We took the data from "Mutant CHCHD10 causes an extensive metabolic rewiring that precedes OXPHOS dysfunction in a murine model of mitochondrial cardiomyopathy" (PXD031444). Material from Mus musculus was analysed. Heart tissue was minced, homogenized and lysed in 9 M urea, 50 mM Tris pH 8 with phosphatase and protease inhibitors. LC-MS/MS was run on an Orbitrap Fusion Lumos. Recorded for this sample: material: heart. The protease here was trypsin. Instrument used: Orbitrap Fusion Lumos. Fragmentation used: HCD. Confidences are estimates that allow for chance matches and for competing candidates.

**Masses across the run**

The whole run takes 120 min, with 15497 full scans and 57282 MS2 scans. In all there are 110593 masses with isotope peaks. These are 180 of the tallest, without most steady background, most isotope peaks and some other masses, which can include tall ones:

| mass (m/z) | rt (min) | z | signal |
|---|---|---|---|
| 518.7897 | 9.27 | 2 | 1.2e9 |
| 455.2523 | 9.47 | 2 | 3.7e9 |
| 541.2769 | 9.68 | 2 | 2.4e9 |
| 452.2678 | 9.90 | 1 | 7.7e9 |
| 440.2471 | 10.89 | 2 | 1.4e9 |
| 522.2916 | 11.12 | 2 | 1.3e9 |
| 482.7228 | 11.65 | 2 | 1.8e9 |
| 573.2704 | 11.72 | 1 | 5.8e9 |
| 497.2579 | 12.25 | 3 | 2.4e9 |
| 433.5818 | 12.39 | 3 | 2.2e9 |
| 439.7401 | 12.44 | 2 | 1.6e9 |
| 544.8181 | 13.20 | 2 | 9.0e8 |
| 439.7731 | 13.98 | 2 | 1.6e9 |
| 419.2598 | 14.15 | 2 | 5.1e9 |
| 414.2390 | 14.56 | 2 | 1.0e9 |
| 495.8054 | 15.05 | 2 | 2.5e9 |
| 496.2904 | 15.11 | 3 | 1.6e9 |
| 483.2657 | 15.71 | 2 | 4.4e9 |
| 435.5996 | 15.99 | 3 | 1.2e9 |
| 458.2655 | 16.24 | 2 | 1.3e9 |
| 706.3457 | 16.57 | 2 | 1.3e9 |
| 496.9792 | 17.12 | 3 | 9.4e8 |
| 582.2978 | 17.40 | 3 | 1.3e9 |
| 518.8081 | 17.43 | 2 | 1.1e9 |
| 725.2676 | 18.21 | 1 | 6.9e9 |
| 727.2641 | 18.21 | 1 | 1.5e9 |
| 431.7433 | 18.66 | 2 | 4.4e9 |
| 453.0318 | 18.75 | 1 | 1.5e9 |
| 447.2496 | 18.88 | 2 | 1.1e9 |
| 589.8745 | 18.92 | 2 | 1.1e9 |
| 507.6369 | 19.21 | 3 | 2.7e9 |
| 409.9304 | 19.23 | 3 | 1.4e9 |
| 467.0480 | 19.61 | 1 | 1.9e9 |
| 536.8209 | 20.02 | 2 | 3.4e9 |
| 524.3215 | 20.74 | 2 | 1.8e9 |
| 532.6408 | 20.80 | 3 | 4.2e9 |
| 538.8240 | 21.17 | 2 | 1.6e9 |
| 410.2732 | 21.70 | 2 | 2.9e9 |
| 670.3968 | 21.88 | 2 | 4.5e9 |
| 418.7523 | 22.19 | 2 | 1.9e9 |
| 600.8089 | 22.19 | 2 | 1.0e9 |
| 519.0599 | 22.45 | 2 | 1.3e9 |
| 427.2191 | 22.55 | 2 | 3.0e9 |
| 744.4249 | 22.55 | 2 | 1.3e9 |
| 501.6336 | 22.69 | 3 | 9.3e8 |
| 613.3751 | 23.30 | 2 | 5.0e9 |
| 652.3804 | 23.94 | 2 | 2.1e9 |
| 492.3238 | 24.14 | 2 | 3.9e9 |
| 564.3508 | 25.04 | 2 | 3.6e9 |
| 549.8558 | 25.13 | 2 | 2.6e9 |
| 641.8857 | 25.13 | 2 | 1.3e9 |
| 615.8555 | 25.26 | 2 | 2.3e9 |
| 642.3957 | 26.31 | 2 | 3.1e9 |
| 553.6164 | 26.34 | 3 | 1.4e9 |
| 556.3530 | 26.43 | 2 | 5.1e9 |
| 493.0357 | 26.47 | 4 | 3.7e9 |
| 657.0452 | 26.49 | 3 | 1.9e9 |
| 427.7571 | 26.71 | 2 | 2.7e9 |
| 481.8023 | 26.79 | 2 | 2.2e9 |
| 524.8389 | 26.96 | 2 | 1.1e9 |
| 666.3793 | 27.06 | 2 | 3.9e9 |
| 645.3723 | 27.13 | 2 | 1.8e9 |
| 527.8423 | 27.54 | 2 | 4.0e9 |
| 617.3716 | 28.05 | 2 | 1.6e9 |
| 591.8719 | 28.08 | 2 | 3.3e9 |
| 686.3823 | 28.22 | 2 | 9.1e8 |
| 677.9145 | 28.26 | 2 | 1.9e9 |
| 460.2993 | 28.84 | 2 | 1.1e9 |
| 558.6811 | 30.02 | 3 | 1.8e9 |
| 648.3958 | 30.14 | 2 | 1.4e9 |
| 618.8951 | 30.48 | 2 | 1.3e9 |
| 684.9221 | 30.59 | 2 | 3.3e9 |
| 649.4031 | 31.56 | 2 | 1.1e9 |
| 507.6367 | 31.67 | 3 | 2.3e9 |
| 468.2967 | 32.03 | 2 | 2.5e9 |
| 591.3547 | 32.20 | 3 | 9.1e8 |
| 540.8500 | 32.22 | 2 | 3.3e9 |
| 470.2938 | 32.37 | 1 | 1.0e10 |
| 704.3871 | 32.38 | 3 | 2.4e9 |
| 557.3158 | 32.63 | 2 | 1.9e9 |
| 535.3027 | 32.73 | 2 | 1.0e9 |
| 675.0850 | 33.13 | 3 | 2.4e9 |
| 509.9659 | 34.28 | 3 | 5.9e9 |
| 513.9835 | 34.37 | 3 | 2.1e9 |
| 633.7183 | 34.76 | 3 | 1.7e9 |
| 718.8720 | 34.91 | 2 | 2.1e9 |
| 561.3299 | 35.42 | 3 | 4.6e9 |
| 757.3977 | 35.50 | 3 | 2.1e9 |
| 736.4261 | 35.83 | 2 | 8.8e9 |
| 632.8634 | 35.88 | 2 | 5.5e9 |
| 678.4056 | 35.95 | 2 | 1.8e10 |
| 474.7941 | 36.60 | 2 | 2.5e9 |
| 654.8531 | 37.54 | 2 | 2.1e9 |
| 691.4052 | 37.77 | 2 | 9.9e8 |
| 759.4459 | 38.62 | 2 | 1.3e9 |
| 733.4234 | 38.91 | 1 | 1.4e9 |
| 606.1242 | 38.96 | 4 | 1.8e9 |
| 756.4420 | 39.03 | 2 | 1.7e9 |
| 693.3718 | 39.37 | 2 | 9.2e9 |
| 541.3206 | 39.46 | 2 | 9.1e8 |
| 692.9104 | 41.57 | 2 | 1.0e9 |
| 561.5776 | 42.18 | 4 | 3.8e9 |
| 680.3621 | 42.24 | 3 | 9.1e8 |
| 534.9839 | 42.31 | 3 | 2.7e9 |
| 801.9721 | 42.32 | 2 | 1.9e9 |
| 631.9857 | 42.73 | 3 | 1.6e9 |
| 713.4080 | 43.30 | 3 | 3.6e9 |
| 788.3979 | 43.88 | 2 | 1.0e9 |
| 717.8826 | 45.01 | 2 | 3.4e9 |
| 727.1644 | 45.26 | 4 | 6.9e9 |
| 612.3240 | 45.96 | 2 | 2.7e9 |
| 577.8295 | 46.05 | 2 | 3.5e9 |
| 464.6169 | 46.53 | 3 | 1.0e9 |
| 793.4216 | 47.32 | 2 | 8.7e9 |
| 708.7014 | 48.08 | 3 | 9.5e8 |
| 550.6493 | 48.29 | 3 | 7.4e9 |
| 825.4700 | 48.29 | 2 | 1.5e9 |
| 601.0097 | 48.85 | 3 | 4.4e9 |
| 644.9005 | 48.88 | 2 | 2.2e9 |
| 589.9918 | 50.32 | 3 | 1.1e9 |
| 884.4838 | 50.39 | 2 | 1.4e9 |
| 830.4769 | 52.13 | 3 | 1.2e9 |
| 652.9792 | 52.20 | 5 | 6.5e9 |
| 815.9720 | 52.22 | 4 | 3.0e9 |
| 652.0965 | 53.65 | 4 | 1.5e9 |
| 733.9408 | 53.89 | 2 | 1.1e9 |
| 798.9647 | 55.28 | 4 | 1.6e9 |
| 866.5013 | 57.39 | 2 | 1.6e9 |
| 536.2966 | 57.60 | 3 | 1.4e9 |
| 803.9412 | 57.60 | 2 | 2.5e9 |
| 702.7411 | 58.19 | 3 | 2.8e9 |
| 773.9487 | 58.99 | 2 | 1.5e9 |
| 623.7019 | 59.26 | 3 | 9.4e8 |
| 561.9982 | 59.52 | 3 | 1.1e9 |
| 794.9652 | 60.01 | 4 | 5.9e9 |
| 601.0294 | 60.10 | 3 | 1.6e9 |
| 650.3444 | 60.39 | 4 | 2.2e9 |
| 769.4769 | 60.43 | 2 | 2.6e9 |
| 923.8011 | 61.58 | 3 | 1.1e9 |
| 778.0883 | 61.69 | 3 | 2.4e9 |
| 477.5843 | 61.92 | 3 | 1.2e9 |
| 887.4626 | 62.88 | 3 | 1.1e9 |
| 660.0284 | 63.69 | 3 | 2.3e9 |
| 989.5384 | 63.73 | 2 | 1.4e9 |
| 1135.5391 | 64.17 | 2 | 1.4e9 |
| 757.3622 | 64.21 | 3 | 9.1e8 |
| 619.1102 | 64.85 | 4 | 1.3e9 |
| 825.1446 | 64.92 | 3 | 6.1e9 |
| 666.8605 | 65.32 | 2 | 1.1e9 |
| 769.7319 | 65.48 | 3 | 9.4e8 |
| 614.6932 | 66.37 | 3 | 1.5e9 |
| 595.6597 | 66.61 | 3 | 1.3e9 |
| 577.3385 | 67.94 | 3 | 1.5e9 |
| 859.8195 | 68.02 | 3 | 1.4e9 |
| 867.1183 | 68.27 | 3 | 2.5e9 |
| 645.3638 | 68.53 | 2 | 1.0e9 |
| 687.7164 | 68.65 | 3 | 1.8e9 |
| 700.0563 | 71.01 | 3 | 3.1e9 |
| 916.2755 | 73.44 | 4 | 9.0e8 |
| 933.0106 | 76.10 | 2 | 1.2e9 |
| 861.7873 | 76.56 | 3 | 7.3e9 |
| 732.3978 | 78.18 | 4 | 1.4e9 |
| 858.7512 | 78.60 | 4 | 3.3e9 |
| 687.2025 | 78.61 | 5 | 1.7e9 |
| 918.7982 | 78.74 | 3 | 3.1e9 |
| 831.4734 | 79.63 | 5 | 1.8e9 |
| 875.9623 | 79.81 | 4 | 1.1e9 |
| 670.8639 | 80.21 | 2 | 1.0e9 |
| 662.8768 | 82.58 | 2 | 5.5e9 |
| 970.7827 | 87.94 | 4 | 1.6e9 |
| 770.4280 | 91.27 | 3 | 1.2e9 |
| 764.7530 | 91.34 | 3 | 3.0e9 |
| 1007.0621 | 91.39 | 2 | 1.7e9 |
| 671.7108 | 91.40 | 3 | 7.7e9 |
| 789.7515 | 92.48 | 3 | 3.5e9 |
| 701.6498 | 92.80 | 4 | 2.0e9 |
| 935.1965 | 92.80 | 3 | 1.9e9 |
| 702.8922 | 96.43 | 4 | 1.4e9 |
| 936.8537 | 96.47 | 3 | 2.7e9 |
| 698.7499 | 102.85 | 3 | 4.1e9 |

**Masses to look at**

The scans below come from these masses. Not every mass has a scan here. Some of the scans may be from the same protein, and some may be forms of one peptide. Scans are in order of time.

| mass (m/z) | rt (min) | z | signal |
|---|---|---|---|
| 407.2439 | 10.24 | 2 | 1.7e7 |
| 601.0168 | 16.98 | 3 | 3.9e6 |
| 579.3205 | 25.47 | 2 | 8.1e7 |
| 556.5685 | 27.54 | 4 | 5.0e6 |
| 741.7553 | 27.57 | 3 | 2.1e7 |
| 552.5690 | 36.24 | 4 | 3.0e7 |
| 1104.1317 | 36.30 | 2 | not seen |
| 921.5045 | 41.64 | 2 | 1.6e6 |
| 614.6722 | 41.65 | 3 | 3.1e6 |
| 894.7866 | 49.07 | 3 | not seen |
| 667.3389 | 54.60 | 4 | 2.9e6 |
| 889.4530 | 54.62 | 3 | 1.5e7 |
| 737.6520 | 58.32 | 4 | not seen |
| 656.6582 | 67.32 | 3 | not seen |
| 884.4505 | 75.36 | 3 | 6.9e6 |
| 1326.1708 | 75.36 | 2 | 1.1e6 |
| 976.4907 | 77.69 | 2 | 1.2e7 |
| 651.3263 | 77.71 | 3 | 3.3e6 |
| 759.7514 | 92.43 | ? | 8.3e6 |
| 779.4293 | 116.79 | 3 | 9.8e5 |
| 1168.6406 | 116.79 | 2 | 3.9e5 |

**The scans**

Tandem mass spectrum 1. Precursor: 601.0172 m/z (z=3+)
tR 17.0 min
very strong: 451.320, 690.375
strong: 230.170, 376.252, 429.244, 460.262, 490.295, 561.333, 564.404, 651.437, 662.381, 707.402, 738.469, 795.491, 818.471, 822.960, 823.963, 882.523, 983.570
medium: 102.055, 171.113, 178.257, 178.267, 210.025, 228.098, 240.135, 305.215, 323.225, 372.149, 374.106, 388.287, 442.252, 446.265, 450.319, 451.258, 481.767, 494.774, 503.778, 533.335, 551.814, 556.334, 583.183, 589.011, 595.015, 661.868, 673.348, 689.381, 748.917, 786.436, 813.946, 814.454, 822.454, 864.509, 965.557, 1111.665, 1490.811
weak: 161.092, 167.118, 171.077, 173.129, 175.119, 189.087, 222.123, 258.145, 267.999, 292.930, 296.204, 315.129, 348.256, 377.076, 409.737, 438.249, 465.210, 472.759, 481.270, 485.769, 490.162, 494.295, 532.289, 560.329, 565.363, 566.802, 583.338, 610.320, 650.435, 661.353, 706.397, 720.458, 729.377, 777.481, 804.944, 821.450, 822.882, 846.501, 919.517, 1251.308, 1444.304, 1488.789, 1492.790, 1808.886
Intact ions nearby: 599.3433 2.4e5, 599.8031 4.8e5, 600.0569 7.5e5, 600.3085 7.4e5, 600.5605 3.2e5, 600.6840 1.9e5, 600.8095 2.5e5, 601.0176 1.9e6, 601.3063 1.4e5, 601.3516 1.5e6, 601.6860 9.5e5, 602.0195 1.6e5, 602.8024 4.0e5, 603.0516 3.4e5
Marked peaks: 451.320: y1, 882.523: y6, 795.491: y5, 564.404: y2, 651.437: y3, 983.570: y7, 738.469: y4, 460.262: b6 2+, 818.471: b5, 451.258: b6-H2O 2+, 305.215: tag ion, 595.015: precursor-H2O 3+, 102.055: E immonium, 864.509: y6-H2O, 503.778: b7 2+, 965.557: y7-H2O, 494.774: b7-H2O 2+, 409.737: b5 2+, 566.802: b9-H2O 2+, 532.289: b8 2+, 610.320: b10-H2O 2+, 720.458: y4-H2O, 777.481: y5-H2O, 315.129: int NAE, 919.517: b6
Best match: ANAEK(tmtpro)TSGSSIK(tmtpro)
How sure: 98%
From: ATP synthase F(1) complex subunit epsilon, mitochondrial (Atp5f1e, P56382)

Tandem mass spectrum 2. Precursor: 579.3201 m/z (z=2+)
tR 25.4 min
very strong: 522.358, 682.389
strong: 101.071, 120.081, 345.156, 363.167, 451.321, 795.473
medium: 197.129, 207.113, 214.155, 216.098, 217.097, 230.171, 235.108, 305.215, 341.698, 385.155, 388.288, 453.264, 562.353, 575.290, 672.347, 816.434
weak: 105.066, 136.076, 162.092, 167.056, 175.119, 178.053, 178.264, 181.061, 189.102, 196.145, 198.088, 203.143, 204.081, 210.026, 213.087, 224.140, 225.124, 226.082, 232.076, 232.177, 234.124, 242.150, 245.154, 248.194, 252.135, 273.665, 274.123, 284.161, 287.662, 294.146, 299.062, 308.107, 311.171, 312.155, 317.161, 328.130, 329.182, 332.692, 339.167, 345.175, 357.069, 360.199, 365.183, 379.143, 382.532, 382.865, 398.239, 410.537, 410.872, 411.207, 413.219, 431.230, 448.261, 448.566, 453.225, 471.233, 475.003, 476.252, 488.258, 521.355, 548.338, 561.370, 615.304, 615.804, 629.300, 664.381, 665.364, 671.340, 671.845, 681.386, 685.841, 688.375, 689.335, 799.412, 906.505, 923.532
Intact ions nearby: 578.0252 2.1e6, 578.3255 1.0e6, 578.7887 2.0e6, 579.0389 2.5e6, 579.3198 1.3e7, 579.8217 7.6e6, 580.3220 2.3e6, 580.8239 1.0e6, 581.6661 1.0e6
Marked peaks: 682.389: y3, 522.358: y2, 451.321: y1, 101.071: Q immonium, 795.473: y4, 345.156: b3-H2O, 120.081: F immonium, 363.167: b3, 216.098: int SQ, 214.155: int QI-CO, 217.097: b2-H2O, 305.215: tag ion, 207.113: a2, 235.108: b2, 906.505: y5-NH3, 242.150: int QI, 274.123: int IC(cam), 665.364: y3-NH3, 329.182: int SQI, 476.252: b4, 232.076: int C(cam)A, 664.381: y3-H2O, 204.081: int C(cam)A-CO, 198.088: int SQ-H2O, 311.171: int SQI-H2O, 398.239: y4 2+, 923.532: y5
Best match: FSQIC(cam)AK(tmtpro)
How sure: 95%
From: ATP synthase F(1) complex subunit epsilon, mitochondrial (Atp5f1e, P56382)

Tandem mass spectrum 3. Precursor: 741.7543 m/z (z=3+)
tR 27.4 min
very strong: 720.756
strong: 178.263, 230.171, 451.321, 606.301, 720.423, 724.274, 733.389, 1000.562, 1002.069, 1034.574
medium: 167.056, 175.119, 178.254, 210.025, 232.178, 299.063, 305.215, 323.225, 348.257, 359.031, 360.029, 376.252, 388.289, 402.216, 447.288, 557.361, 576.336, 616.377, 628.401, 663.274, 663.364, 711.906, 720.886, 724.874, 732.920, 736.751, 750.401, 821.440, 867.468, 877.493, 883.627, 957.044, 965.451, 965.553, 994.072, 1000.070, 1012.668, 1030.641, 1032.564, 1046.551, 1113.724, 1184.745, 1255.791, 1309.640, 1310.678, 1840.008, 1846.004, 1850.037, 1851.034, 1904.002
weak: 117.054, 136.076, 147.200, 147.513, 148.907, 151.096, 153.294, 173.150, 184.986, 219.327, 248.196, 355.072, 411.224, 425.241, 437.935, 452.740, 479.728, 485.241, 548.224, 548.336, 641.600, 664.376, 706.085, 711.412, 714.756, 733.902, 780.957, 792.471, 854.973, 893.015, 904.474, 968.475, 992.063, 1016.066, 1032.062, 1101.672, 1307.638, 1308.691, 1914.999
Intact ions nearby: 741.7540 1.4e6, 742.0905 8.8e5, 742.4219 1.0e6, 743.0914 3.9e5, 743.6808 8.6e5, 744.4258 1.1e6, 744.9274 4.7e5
Marked peaks: 720.756: precursor-CH4SO 3+ isotope, 720.423: precursor-CH4SO 3+, 451.321: y1, 376.252: b1, 305.215: tag ion, 447.288: b2, 821.440: b6, 576.336: b3, 1113.724: y4, 750.401: b5, 1255.791: y6, 883.627: y2, 348.257: a1, 1184.745: y5, 557.361: y4 2+, 1012.668: y3, 628.401: y6 2+, 1046.551: b9-CH4SO, 663.364: b4, 904.474: b7-CH4SO, 968.475: b7, 548.336: a3, 780.957: y9 2+
Best match: (tmtpro)-AAESSAM(ox)AATEK(tmtpro)K(tmtpro)
How sure: 99%
From: NADH dehydrogenase [ubiquinone] 1 alpha subcomplex subunit 7 (Ndufa7, Q9Z1P6)

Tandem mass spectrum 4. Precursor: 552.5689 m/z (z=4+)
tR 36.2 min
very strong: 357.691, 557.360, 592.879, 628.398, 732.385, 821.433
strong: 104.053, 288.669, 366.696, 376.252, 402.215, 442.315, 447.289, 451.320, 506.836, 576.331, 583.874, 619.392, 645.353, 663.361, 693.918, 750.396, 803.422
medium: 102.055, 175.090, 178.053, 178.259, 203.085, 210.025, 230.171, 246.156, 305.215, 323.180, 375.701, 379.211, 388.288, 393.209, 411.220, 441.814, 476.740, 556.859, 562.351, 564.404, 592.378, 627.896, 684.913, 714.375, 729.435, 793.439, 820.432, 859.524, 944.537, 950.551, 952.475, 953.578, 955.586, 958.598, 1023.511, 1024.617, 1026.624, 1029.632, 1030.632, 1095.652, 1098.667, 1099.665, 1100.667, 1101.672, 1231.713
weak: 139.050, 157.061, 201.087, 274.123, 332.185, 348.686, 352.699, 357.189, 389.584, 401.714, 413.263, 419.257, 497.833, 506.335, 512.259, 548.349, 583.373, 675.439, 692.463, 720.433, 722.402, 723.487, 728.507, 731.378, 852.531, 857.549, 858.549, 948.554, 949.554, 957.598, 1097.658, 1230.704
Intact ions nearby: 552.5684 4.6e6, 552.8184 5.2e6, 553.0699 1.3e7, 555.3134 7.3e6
Compared with scan 3, this peptide measures about 15.99 Da lighter. Recurring here: that scan's b2, b3, b4, b5, b6, y1, y4 2+ and y6 2+. Moved by the same mass: scan 3's b7 to 952.475.
Marked peaks: 821.433: b6, 592.879: y5 2+, 557.360: y4 2+, 628.398: y6 2+, 732.385: b5-H2O, 451.320: y1, 442.315: y2 2+, 447.289: b2, 506.836: y3 2+, 576.331: b3, 750.396: b5, 693.918: y7 2+, 104.053: M immonium, 803.422: b6-H2O, 645.353: b4-H2O, 619.392: y6-H2O 2+, 663.361: b4, 376.252: b1, 583.874: y5-H2O 2+, 952.475: b7, 305.215: tag ion, 793.439: a6, 203.085: int AM, 102.055: E immonium, 175.090: int AM-CO, 729.435: y8 2+, 684.913: y7-H2O 2+, 562.351: int EK(tmtpro), 1023.511: b8, 497.833: y3-H2O 2+, 274.123: int AMA, 722.402: a5, 720.433: y8-H2O 2+, 201.087: int AE, 548.349: y4-H2O 2+
Best match: (tmtpro)-AAESSAMAATEK(tmtpro)K(tmtpro)
How sure: 99%
From: NADH dehydrogenase [ubiquinone] 1 alpha subcomplex subunit 7 (Ndufa7, Q9Z1P6)

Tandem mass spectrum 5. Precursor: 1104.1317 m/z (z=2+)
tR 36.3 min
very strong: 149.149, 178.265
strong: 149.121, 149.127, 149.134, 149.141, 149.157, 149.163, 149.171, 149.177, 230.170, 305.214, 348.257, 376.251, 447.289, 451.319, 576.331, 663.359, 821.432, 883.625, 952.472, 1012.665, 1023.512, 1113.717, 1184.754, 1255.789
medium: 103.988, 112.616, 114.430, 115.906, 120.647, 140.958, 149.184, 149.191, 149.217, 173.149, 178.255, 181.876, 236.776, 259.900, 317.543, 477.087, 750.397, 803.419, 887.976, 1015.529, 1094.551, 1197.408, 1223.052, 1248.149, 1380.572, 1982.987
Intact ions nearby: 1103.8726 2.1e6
Same neutral mass as scan 4, at another charge and at about the same time. Shared peaks include that scan's b2, b3, b4, b5, b6, b7, b8 and y1.
Marked peaks: 376.251: b1, 1113.717: y4, 451.319: y1, 883.625: y2, 952.472: b7, 821.432: b6, 576.331: b3, 305.214: tag ion, 447.289: b2, 1023.512: b8, 1255.789: y6, 1184.754: y5, 1012.665: y3, 663.359: b4, 348.257: a1, 750.397: b5, 803.419: b6-H2O, 1094.551: b9
Best match: (tmtpro)-AAESSAMAATEK(tmtpro)K(tmtpro)
How sure: 99%
From: NADH dehydrogenase [ubiquinone] 1 alpha subcomplex subunit 7 (Ndufa7, Q9Z1P6)

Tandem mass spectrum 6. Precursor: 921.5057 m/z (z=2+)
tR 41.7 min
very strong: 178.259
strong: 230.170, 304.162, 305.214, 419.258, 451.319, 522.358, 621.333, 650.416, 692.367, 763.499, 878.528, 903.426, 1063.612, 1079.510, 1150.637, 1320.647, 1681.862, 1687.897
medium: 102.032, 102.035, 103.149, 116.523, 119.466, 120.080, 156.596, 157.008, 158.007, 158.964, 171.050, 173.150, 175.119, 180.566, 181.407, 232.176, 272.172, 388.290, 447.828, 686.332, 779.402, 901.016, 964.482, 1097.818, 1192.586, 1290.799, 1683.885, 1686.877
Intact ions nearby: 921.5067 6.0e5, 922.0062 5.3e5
Marked peaks: 451.319: y1, 1079.510: b7, 419.258: b1, 621.333: b2, 522.358: y2, 305.214: tag ion, 692.367: b3, 763.499: y4, 1320.647: b9, 878.528: y5, 1150.637: y8, 1063.612: y7, 650.416: y3, 1192.586: b8, 964.482: b6, 779.402: b4
Best match: (tmtpro)-NW(ox)ASGQDLQAK(tmtpro)
How sure: 90%
From: NADH dehydrogenase [ubiquinone] 1 alpha subcomplex subunit 7 (Ndufa7, Q9Z1P6)

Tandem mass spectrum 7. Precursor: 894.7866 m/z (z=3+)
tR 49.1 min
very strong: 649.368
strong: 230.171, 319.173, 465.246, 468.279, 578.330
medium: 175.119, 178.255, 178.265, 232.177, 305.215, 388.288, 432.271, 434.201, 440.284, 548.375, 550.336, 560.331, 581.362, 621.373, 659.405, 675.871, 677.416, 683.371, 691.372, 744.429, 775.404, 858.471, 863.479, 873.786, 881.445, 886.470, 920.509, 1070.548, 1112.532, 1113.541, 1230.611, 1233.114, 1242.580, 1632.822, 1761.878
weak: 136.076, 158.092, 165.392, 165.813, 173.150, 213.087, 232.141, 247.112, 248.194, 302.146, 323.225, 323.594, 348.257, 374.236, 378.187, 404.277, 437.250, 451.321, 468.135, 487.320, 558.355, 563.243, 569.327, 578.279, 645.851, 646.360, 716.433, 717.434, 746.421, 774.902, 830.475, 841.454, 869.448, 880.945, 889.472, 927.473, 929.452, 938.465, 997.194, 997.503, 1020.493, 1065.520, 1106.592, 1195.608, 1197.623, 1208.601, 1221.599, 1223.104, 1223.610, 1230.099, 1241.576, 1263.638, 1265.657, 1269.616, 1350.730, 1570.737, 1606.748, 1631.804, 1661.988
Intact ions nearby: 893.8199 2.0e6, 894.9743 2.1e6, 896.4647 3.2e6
Marked peaks: 319.173: y3, 468.279: b1, 581.362: b2, 858.471: b4, 305.215: tag ion, 440.284: a1, 744.429: b3, 675.871: y9 2+, 434.201: y4, 1070.548: b6, 175.119: y1, 136.076: Y immonium, 1350.730: y9, 830.475: a4, 563.243: y5, 232.141: y2, 158.092: y1-NH3, 716.433: a3, 302.146: y3-NH3
Best match: (tmtpro)-YLYNPDM(ox)DNQK(tmtpro)LEDSGR
How sure: 99%
From: Ecto-ADP-ribosyltransferase 3 (Art3, Q8R2G4)
Probable second peptide in the scan: (tmtpro)-YTNWGADEPK(tmtpro) (2+), giving 451.321: y1, 548.375: y2, 569.327: b2, 677.416: y3, 683.371: b3, 863.479: y5, 869.448: b4, 920.509: y6, 997.503: b6, 1112.532: b7, 1241.576: b8

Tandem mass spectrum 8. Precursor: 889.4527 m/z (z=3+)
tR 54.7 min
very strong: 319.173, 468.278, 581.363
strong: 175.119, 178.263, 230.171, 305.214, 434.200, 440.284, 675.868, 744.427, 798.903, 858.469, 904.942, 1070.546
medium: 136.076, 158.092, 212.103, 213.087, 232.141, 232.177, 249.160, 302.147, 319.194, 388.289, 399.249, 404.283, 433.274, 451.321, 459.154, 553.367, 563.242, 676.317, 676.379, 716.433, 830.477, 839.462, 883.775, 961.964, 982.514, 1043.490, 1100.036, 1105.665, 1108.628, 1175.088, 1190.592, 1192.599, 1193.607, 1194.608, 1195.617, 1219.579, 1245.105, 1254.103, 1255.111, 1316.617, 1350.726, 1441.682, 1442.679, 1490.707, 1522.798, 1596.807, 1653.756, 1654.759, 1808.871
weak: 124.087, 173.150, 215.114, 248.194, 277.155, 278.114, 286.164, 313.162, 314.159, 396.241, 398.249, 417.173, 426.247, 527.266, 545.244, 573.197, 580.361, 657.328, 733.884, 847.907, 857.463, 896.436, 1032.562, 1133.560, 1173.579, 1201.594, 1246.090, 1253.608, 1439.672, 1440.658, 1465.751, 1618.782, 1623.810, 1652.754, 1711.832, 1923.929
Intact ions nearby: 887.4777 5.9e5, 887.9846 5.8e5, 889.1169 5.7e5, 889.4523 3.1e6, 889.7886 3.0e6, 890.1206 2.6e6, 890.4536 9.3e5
Against scan 7, this peptide measures about 16.00 Da lighter. The peaks in common include scan 7's b6, y1, y2, y3, y4, y5, y9 and y9 2+.
Marked peaks: 319.173: y3, 468.278: b1, 581.363: b2, 858.469: b4, 744.427: b3, 675.868: y9 2+, 440.284: a1, 305.214: tag ion, 434.200: y4, 175.119: y1, 1070.546: b6, 798.903: y11 2+, 904.942: y13 2+, 136.076: Y immonium, 1808.871: y13, 563.242: y5, 716.433: a3, 830.477: a4, 1316.617: b8, 1596.807: y11, 1350.726: y9, 961.964: y14 2+, 1100.036: y16 2+, 158.092: y1-NH3, 553.367: a2, 459.154: int PDMD, 883.775: precursor-NH3 3+, 213.087: int PD, 232.141: y2, 1043.490: y15 2+, 302.147: y3-NH3, 249.160: int LY-CO, 1108.628: y7, 212.103: int NP, 847.907: y12-NH3 2+, 277.155: int LY, 278.114: int YN, 417.173: y4-NH3, 1711.832: y12, 573.197: int PDMDN, 896.436: y13-NH3 2+, 215.114: y2-NH3, 1465.751: y10, 1201.594: b7
Best match: (tmtpro)-YLYNPDMDNQK(tmtpro)LEDSGR
How sure: 99%
From: Ecto-ADP-ribosyltransferase 3 (Art3, Q8R2G4)

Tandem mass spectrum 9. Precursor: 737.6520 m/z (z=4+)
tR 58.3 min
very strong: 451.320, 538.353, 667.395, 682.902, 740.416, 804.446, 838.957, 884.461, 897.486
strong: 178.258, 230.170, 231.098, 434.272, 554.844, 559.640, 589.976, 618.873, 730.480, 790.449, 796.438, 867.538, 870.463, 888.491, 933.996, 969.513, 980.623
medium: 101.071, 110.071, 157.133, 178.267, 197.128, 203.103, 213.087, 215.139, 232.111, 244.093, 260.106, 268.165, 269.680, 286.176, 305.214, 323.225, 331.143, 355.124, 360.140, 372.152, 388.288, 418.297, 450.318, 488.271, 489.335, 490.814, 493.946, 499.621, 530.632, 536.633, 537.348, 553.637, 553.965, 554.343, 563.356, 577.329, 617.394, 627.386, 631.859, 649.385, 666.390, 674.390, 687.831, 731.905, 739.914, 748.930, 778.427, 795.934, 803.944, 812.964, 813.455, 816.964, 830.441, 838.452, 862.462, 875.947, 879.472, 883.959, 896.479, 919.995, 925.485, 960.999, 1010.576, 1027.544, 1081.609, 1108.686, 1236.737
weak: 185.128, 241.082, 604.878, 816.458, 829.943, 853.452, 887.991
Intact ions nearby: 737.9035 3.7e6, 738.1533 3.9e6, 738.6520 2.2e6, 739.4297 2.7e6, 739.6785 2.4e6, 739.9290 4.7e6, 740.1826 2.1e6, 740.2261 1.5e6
Marked peaks: 538.353: y2, 804.446: b11 2+, 740.416: b10 2+, 884.461: b12 2+, 451.320: y1, 667.395: y3, 897.486: y5, 682.902: b9 2+, 554.844: b7 2+, 618.873: b8 2+, 969.513: b14 2+, 796.438: y4, 933.996: b13 2+, 980.623: b6, 867.538: b5, 434.272: b5 2+, 730.480: b4, 231.098: int TE, 649.385: y3-H2O, 875.947: b12-NH3 2+, 617.394: b3, 203.103: int TE-CO, 1010.576: y6, 490.814: b6 2+, 244.093: int QD, 418.297: b1, 1108.686: b7, 731.905: b10-NH3 2+, 305.214: tag ion, 110.071: H immonium, 778.427: y4-H2O, 1081.609: y7, 879.472: y5-H2O, 268.165: int AIT-H2O, 101.071: Q immonium, 197.128: int IT-H2O, 489.335: b2, 286.176: int AIT, 269.680: y2 2+, 157.133: int AI-CO, 360.140: int TEE, 795.934: b11-NH3 2+, 372.152: int QQD, 331.143: int C(cam)VA, 960.999: b14-NH3 2+, 215.139: int IT, 674.390: b9-NH3 2+, 213.087: int TE-H2O, 925.485: b13-NH3 2+, 1236.737: b8, 232.111: int C(cam)V-CO, 260.106: int C(cam)V, 185.128: int AI
Best match: (tmtpro)-LAQIHIQQQDQC(cam)VAITEESK(tmtpro)
How sure: 99%
From: Dynactin subunit 3 (Dctn3, Q9Z0Y1)

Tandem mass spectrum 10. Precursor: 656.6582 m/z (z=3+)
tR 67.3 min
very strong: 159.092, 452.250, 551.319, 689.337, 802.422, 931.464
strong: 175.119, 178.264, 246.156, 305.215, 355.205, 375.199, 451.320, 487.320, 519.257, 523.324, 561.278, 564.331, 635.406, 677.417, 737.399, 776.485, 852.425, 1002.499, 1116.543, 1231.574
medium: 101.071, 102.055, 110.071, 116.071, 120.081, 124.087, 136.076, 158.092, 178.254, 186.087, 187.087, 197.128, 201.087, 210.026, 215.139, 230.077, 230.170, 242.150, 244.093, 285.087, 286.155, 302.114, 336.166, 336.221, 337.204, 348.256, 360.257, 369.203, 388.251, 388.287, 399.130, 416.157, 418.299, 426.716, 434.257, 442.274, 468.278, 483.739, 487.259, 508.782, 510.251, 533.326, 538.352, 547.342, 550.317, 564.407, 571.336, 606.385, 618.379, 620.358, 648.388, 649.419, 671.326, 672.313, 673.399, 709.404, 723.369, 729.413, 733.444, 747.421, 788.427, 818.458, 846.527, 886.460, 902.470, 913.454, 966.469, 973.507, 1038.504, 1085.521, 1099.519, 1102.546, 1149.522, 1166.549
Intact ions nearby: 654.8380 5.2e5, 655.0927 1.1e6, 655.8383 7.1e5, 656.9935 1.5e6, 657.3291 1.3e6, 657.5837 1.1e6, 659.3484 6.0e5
Marked peaks: 551.319: b2, 802.422: y6, 159.092: W immonium, 452.250: b1, 689.337: y5, 931.464: y7, 561.278: y4, 246.156: y2, 1002.499: y8, 175.119: y1, 737.399: b3, 1116.543: y9, 523.324: a2, 852.425: b4, 487.320: b2-CH4SO, 305.215: tag ion, 375.199: y3, 1231.574: y10, 672.313: y5-NH3, 966.469: b5, 788.427: b4-CH4SO, 671.326: y5-H2O, 1166.549: b7, 230.077: int DN, 242.150: int IQ, 102.055: E immonium, 913.454: y7-H2O, 158.092: y1-NH3, 336.166: y5-H2O 2+, 201.087: int AE, 902.470: b5-CH4SO, 101.071: Q immonium, 1149.522: b7-NH3, 186.087: int NA, 1102.546: b7-CH4SO, 1099.519: y9-NH3, 709.404: a3, 302.114: int WD, 673.399: b3-CH4SO, 416.157: int WDN, 286.155: int VW, 973.507: b6-CH4SO
Best match: (tmtpro)-M(ox)VWDNAEIQWEAR
How sure: 99%
From: Ecto-ADP-ribosyltransferase 3 (Art3, Q8R2G4)

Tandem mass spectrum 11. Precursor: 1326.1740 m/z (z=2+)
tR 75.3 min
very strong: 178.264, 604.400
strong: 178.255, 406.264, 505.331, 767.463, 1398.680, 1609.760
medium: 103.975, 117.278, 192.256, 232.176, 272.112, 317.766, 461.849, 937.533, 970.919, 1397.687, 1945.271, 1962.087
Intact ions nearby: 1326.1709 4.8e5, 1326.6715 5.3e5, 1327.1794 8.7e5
Marked peaks: 604.400: b3, 406.264: b1, 505.331: b2, 767.463: b4, 1398.680: y12 isotope, 1609.760: y14, 937.533: b6-H2O, 1397.687: y12
Best match: (tmtpro)-TVVYSTSPDISFTFGEQNQAR
How sure: 90%
From: Ecto-ADP-ribosyltransferase 3 (Art3, Q8R2G4)

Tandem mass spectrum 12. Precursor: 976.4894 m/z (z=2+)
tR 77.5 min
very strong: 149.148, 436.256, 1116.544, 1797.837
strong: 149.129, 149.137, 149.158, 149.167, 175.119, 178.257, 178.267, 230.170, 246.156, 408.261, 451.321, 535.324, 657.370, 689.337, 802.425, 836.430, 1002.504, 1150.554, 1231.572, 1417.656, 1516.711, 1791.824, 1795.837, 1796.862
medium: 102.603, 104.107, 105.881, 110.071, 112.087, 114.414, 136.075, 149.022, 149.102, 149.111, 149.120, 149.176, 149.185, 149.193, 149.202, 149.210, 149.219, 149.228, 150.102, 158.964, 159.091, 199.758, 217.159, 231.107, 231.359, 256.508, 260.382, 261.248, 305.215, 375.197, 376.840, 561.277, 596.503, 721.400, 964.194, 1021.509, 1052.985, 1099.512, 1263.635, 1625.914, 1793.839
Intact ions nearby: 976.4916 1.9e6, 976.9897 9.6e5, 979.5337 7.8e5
Compared with scan 10, this peptide measures about 15.99 Da lighter. The peaks in common include scan 10's y2, y3, y4, y5, y6, y8, y9 and y10. Shifted by that mass: scan 10's b1 to 436.256, b2 to 535.324, b3 to 721.400, b4 to 836.430, b7 to 1150.554.
Marked peaks: 1116.544: y9, 436.256: b1, 535.324: b2, 175.119: y1, 802.425: y6, 836.430: b4, 246.156: y2, 1417.656: y11, 1516.711: y12, 1150.554: b7, 1002.504: y8, 1231.572: y10, 408.261: a1, 689.337: y5, 1099.512: y9-NH3, 305.215: tag ion, 721.400: b3, 1263.635: b8, 1021.509: b6, 561.277: y4, 112.087: R-NH3 immonium, 159.091: W immonium, 375.197: y3
Best match: (tmtpro)-MVWDNAEIQWEAR
How sure: 99%
From: Ecto-ADP-ribosyltransferase 3 (Art3, Q8R2G4)

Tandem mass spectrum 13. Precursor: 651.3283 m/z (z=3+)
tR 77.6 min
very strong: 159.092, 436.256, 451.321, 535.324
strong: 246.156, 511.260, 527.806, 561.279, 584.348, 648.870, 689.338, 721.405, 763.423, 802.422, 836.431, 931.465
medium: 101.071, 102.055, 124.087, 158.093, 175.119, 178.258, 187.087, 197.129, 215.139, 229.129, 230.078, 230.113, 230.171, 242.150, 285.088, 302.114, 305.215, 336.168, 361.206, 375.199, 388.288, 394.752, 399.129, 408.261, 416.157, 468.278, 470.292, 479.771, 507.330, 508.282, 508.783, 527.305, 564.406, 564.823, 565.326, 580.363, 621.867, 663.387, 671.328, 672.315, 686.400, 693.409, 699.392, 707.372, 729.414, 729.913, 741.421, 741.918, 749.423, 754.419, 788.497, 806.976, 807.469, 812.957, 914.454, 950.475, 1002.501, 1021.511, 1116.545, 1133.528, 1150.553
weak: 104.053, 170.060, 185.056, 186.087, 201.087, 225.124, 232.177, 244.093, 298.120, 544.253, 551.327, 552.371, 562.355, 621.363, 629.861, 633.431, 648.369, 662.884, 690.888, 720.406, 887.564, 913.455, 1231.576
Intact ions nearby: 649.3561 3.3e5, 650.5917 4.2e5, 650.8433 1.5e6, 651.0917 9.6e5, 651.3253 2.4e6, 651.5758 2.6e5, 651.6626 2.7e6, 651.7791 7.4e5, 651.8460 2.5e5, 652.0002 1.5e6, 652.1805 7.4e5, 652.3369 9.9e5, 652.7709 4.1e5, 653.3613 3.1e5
Same neutral mass as scan 12, in a different charge state and at about the same time. Recurring here: that scan's y2, y3, y4, y5, y6, y8, y9 and y10.
Marked peaks: 535.324: b2, 436.256: b1, 159.092: W immonium, 802.422: y6, 836.431: b4, 689.338: y5, 561.279: y4, 931.465: y7, 246.156: y2, 721.405: b3, 175.119: y1, 305.215: tag ion, 950.475: b5, 375.199: y3, 672.315: y5-NH3, 230.078: int DN, 242.150: int IQ, 1002.501: y8, 1150.553: b7, 302.114: int WD, 671.328: y5-H2O, 507.330: a2, 408.261: a1, 102.055: E immonium, 158.093: y1-NH3, 1021.511: b6, 1116.545: y9, 1133.528: b7-NH3, 416.157: int WDN, 101.071: Q immonium, 336.168: y5-H2O 2+, 693.409: a3, 229.129: y2-NH3, 913.455: y7-H2O, 186.087: int NA, 201.087: int AE, 1231.576: y10, 104.053: M immonium, 544.253: y4-NH3
Best match: (tmtpro)-MVWDNAEIQWEAR
How sure: 99%
From: Ecto-ADP-ribosyltransferase 3 (Art3, Q8R2G4)

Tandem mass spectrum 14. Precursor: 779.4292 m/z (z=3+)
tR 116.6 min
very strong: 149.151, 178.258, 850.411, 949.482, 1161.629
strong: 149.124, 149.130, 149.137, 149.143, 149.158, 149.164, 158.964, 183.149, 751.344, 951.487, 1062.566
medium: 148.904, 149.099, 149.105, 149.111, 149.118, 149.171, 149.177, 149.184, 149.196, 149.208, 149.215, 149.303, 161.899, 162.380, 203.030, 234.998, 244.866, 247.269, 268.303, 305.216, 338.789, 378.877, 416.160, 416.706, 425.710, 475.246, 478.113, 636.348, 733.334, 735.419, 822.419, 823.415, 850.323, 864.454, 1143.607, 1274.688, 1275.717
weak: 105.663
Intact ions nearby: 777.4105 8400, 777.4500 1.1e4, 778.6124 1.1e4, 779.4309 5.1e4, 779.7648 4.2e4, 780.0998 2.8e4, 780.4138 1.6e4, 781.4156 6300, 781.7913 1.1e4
Marked peaks: 1161.629: y10, 850.411: b5, 949.482: b6, 751.344: b4, 1062.566: b7, 951.487: y8, 735.419: y6, 733.334: b4-H2O, 636.348: y5, 864.454: y7, 823.415: a5 isotope, 822.419: a5, 305.216: tag ion
Best match: (tmtpro)-EDDSVVLIPLSEVFQVSR
How sure: 99%
From: Ecto-ADP-ribosyltransferase 3 (Art3, Q8R2G4)

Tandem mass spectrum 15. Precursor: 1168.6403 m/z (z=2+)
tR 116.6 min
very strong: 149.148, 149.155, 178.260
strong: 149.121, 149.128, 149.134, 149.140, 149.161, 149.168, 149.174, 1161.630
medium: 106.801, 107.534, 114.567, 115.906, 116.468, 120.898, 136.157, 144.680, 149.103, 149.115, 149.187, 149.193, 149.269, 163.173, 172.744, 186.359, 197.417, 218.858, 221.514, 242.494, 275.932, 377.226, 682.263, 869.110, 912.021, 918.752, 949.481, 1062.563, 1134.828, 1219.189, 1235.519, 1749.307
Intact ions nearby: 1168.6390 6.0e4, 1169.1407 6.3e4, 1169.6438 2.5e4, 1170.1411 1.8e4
Same neutral mass as scan 14, in a different charge state and at about the same time. The peaks in common include that scan's b6, b7 and y10.
Marked peaks: 1161.630: y10, 949.481: b6, 1062.563: b7
Best match: (tmtpro)-EDDSVVLIPLSEVFQVSR
How sure: 60%
From: Ecto-ADP-ribosyltransferase 3 (Art3, Q8R2G4), if the peptide is right

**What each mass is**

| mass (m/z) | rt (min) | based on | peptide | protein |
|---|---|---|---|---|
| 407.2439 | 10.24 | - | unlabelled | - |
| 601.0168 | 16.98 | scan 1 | ANAEK(tmtpro)TSGSSIK(tmtpro) | Atp5f1e |
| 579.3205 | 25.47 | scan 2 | FSQIC(cam)AK(tmtpro) | Atp5f1e |
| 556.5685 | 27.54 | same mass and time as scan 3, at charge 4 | (tmtpro)-AAESSAM(ox)AATEK(tmtpro)K(tmtpro) | Ndufa7 |
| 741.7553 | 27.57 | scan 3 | (tmtpro)-AAESSAM(ox)AATEK(tmtpro)K(tmtpro) | Ndufa7 |
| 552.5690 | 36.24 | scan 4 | (tmtpro)-AAESSAMAATEK(tmtpro)K(tmtpro) | Ndufa7 |
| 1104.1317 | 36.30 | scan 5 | (tmtpro)-AAESSAMAATEK(tmtpro)K(tmtpro) | Ndufa7 |
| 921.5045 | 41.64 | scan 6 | (tmtpro)-NW(ox)ASGQDLQAK(tmtpro) | Ndufa7 |
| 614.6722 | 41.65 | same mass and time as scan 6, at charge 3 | (tmtpro)-NW(ox)ASGQDLQAK(tmtpro) | Ndufa7 |
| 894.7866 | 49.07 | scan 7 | (tmtpro)-YLYNPDM(ox)DNQK(tmtpro)LEDSGR | Art3 |
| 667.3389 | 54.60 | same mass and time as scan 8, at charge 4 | (tmtpro)-YLYNPDMDNQK(tmtpro)LEDSGR | Art3 |
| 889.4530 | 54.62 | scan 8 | (tmtpro)-YLYNPDMDNQK(tmtpro)LEDSGR | Art3 |
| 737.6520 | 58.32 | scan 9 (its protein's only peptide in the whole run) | (tmtpro)-LAQIHIQQQDQC(cam)VAITEESK(tmtpro) | Dctn3 (rests on one peptide) |
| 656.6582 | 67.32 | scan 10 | (tmtpro)-M(ox)VWDNAEIQWEAR | Art3 |
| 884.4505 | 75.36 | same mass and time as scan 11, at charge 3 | (tmtpro)-TVVYSTSPDISFTFGEQNQAR | Art3 |
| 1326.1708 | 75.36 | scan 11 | (tmtpro)-TVVYSTSPDISFTFGEQNQAR | Art3 |
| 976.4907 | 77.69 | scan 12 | (tmtpro)-MVWDNAEIQWEAR | Art3 |
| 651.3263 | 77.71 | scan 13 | (tmtpro)-MVWDNAEIQWEAR | Art3 |
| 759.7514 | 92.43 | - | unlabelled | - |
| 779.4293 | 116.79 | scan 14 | (tmtpro)-EDDSVVLIPLSEVFQVSR | Art3 |
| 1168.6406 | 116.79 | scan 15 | (tmtpro)-EDDSVVLIPLSEVFQVSR (uncertain) | Art3, if the peptide is right |

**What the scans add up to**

- Scans 1 and 2: 2 peptides of ATP synthase F(1) complex subunit epsilon, mitochondrial (Atp5f1e, P56382). These scans cover residues 15-21 and 33-44 of its 52 residues.
- Scans 3, 4, 5 and 6: 2 peptides of NADH dehydrogenase [ubiquinone] 1 alpha subcomplex subunit 7 (Ndufa7, Q9Z1P6). These scans cover residues 13-23 and 81-93 of its 113 residues.
- Scans 7, 8, 10, 11, 12, 13 and 14: 4 peptides of Ecto-ADP-ribosyltransferase 3 (Art3, Q8R2G4). These scans cover residues 68-80, 159-179, 217-234 and 277-293 of its 371 residues. Scan 15 may belong here too.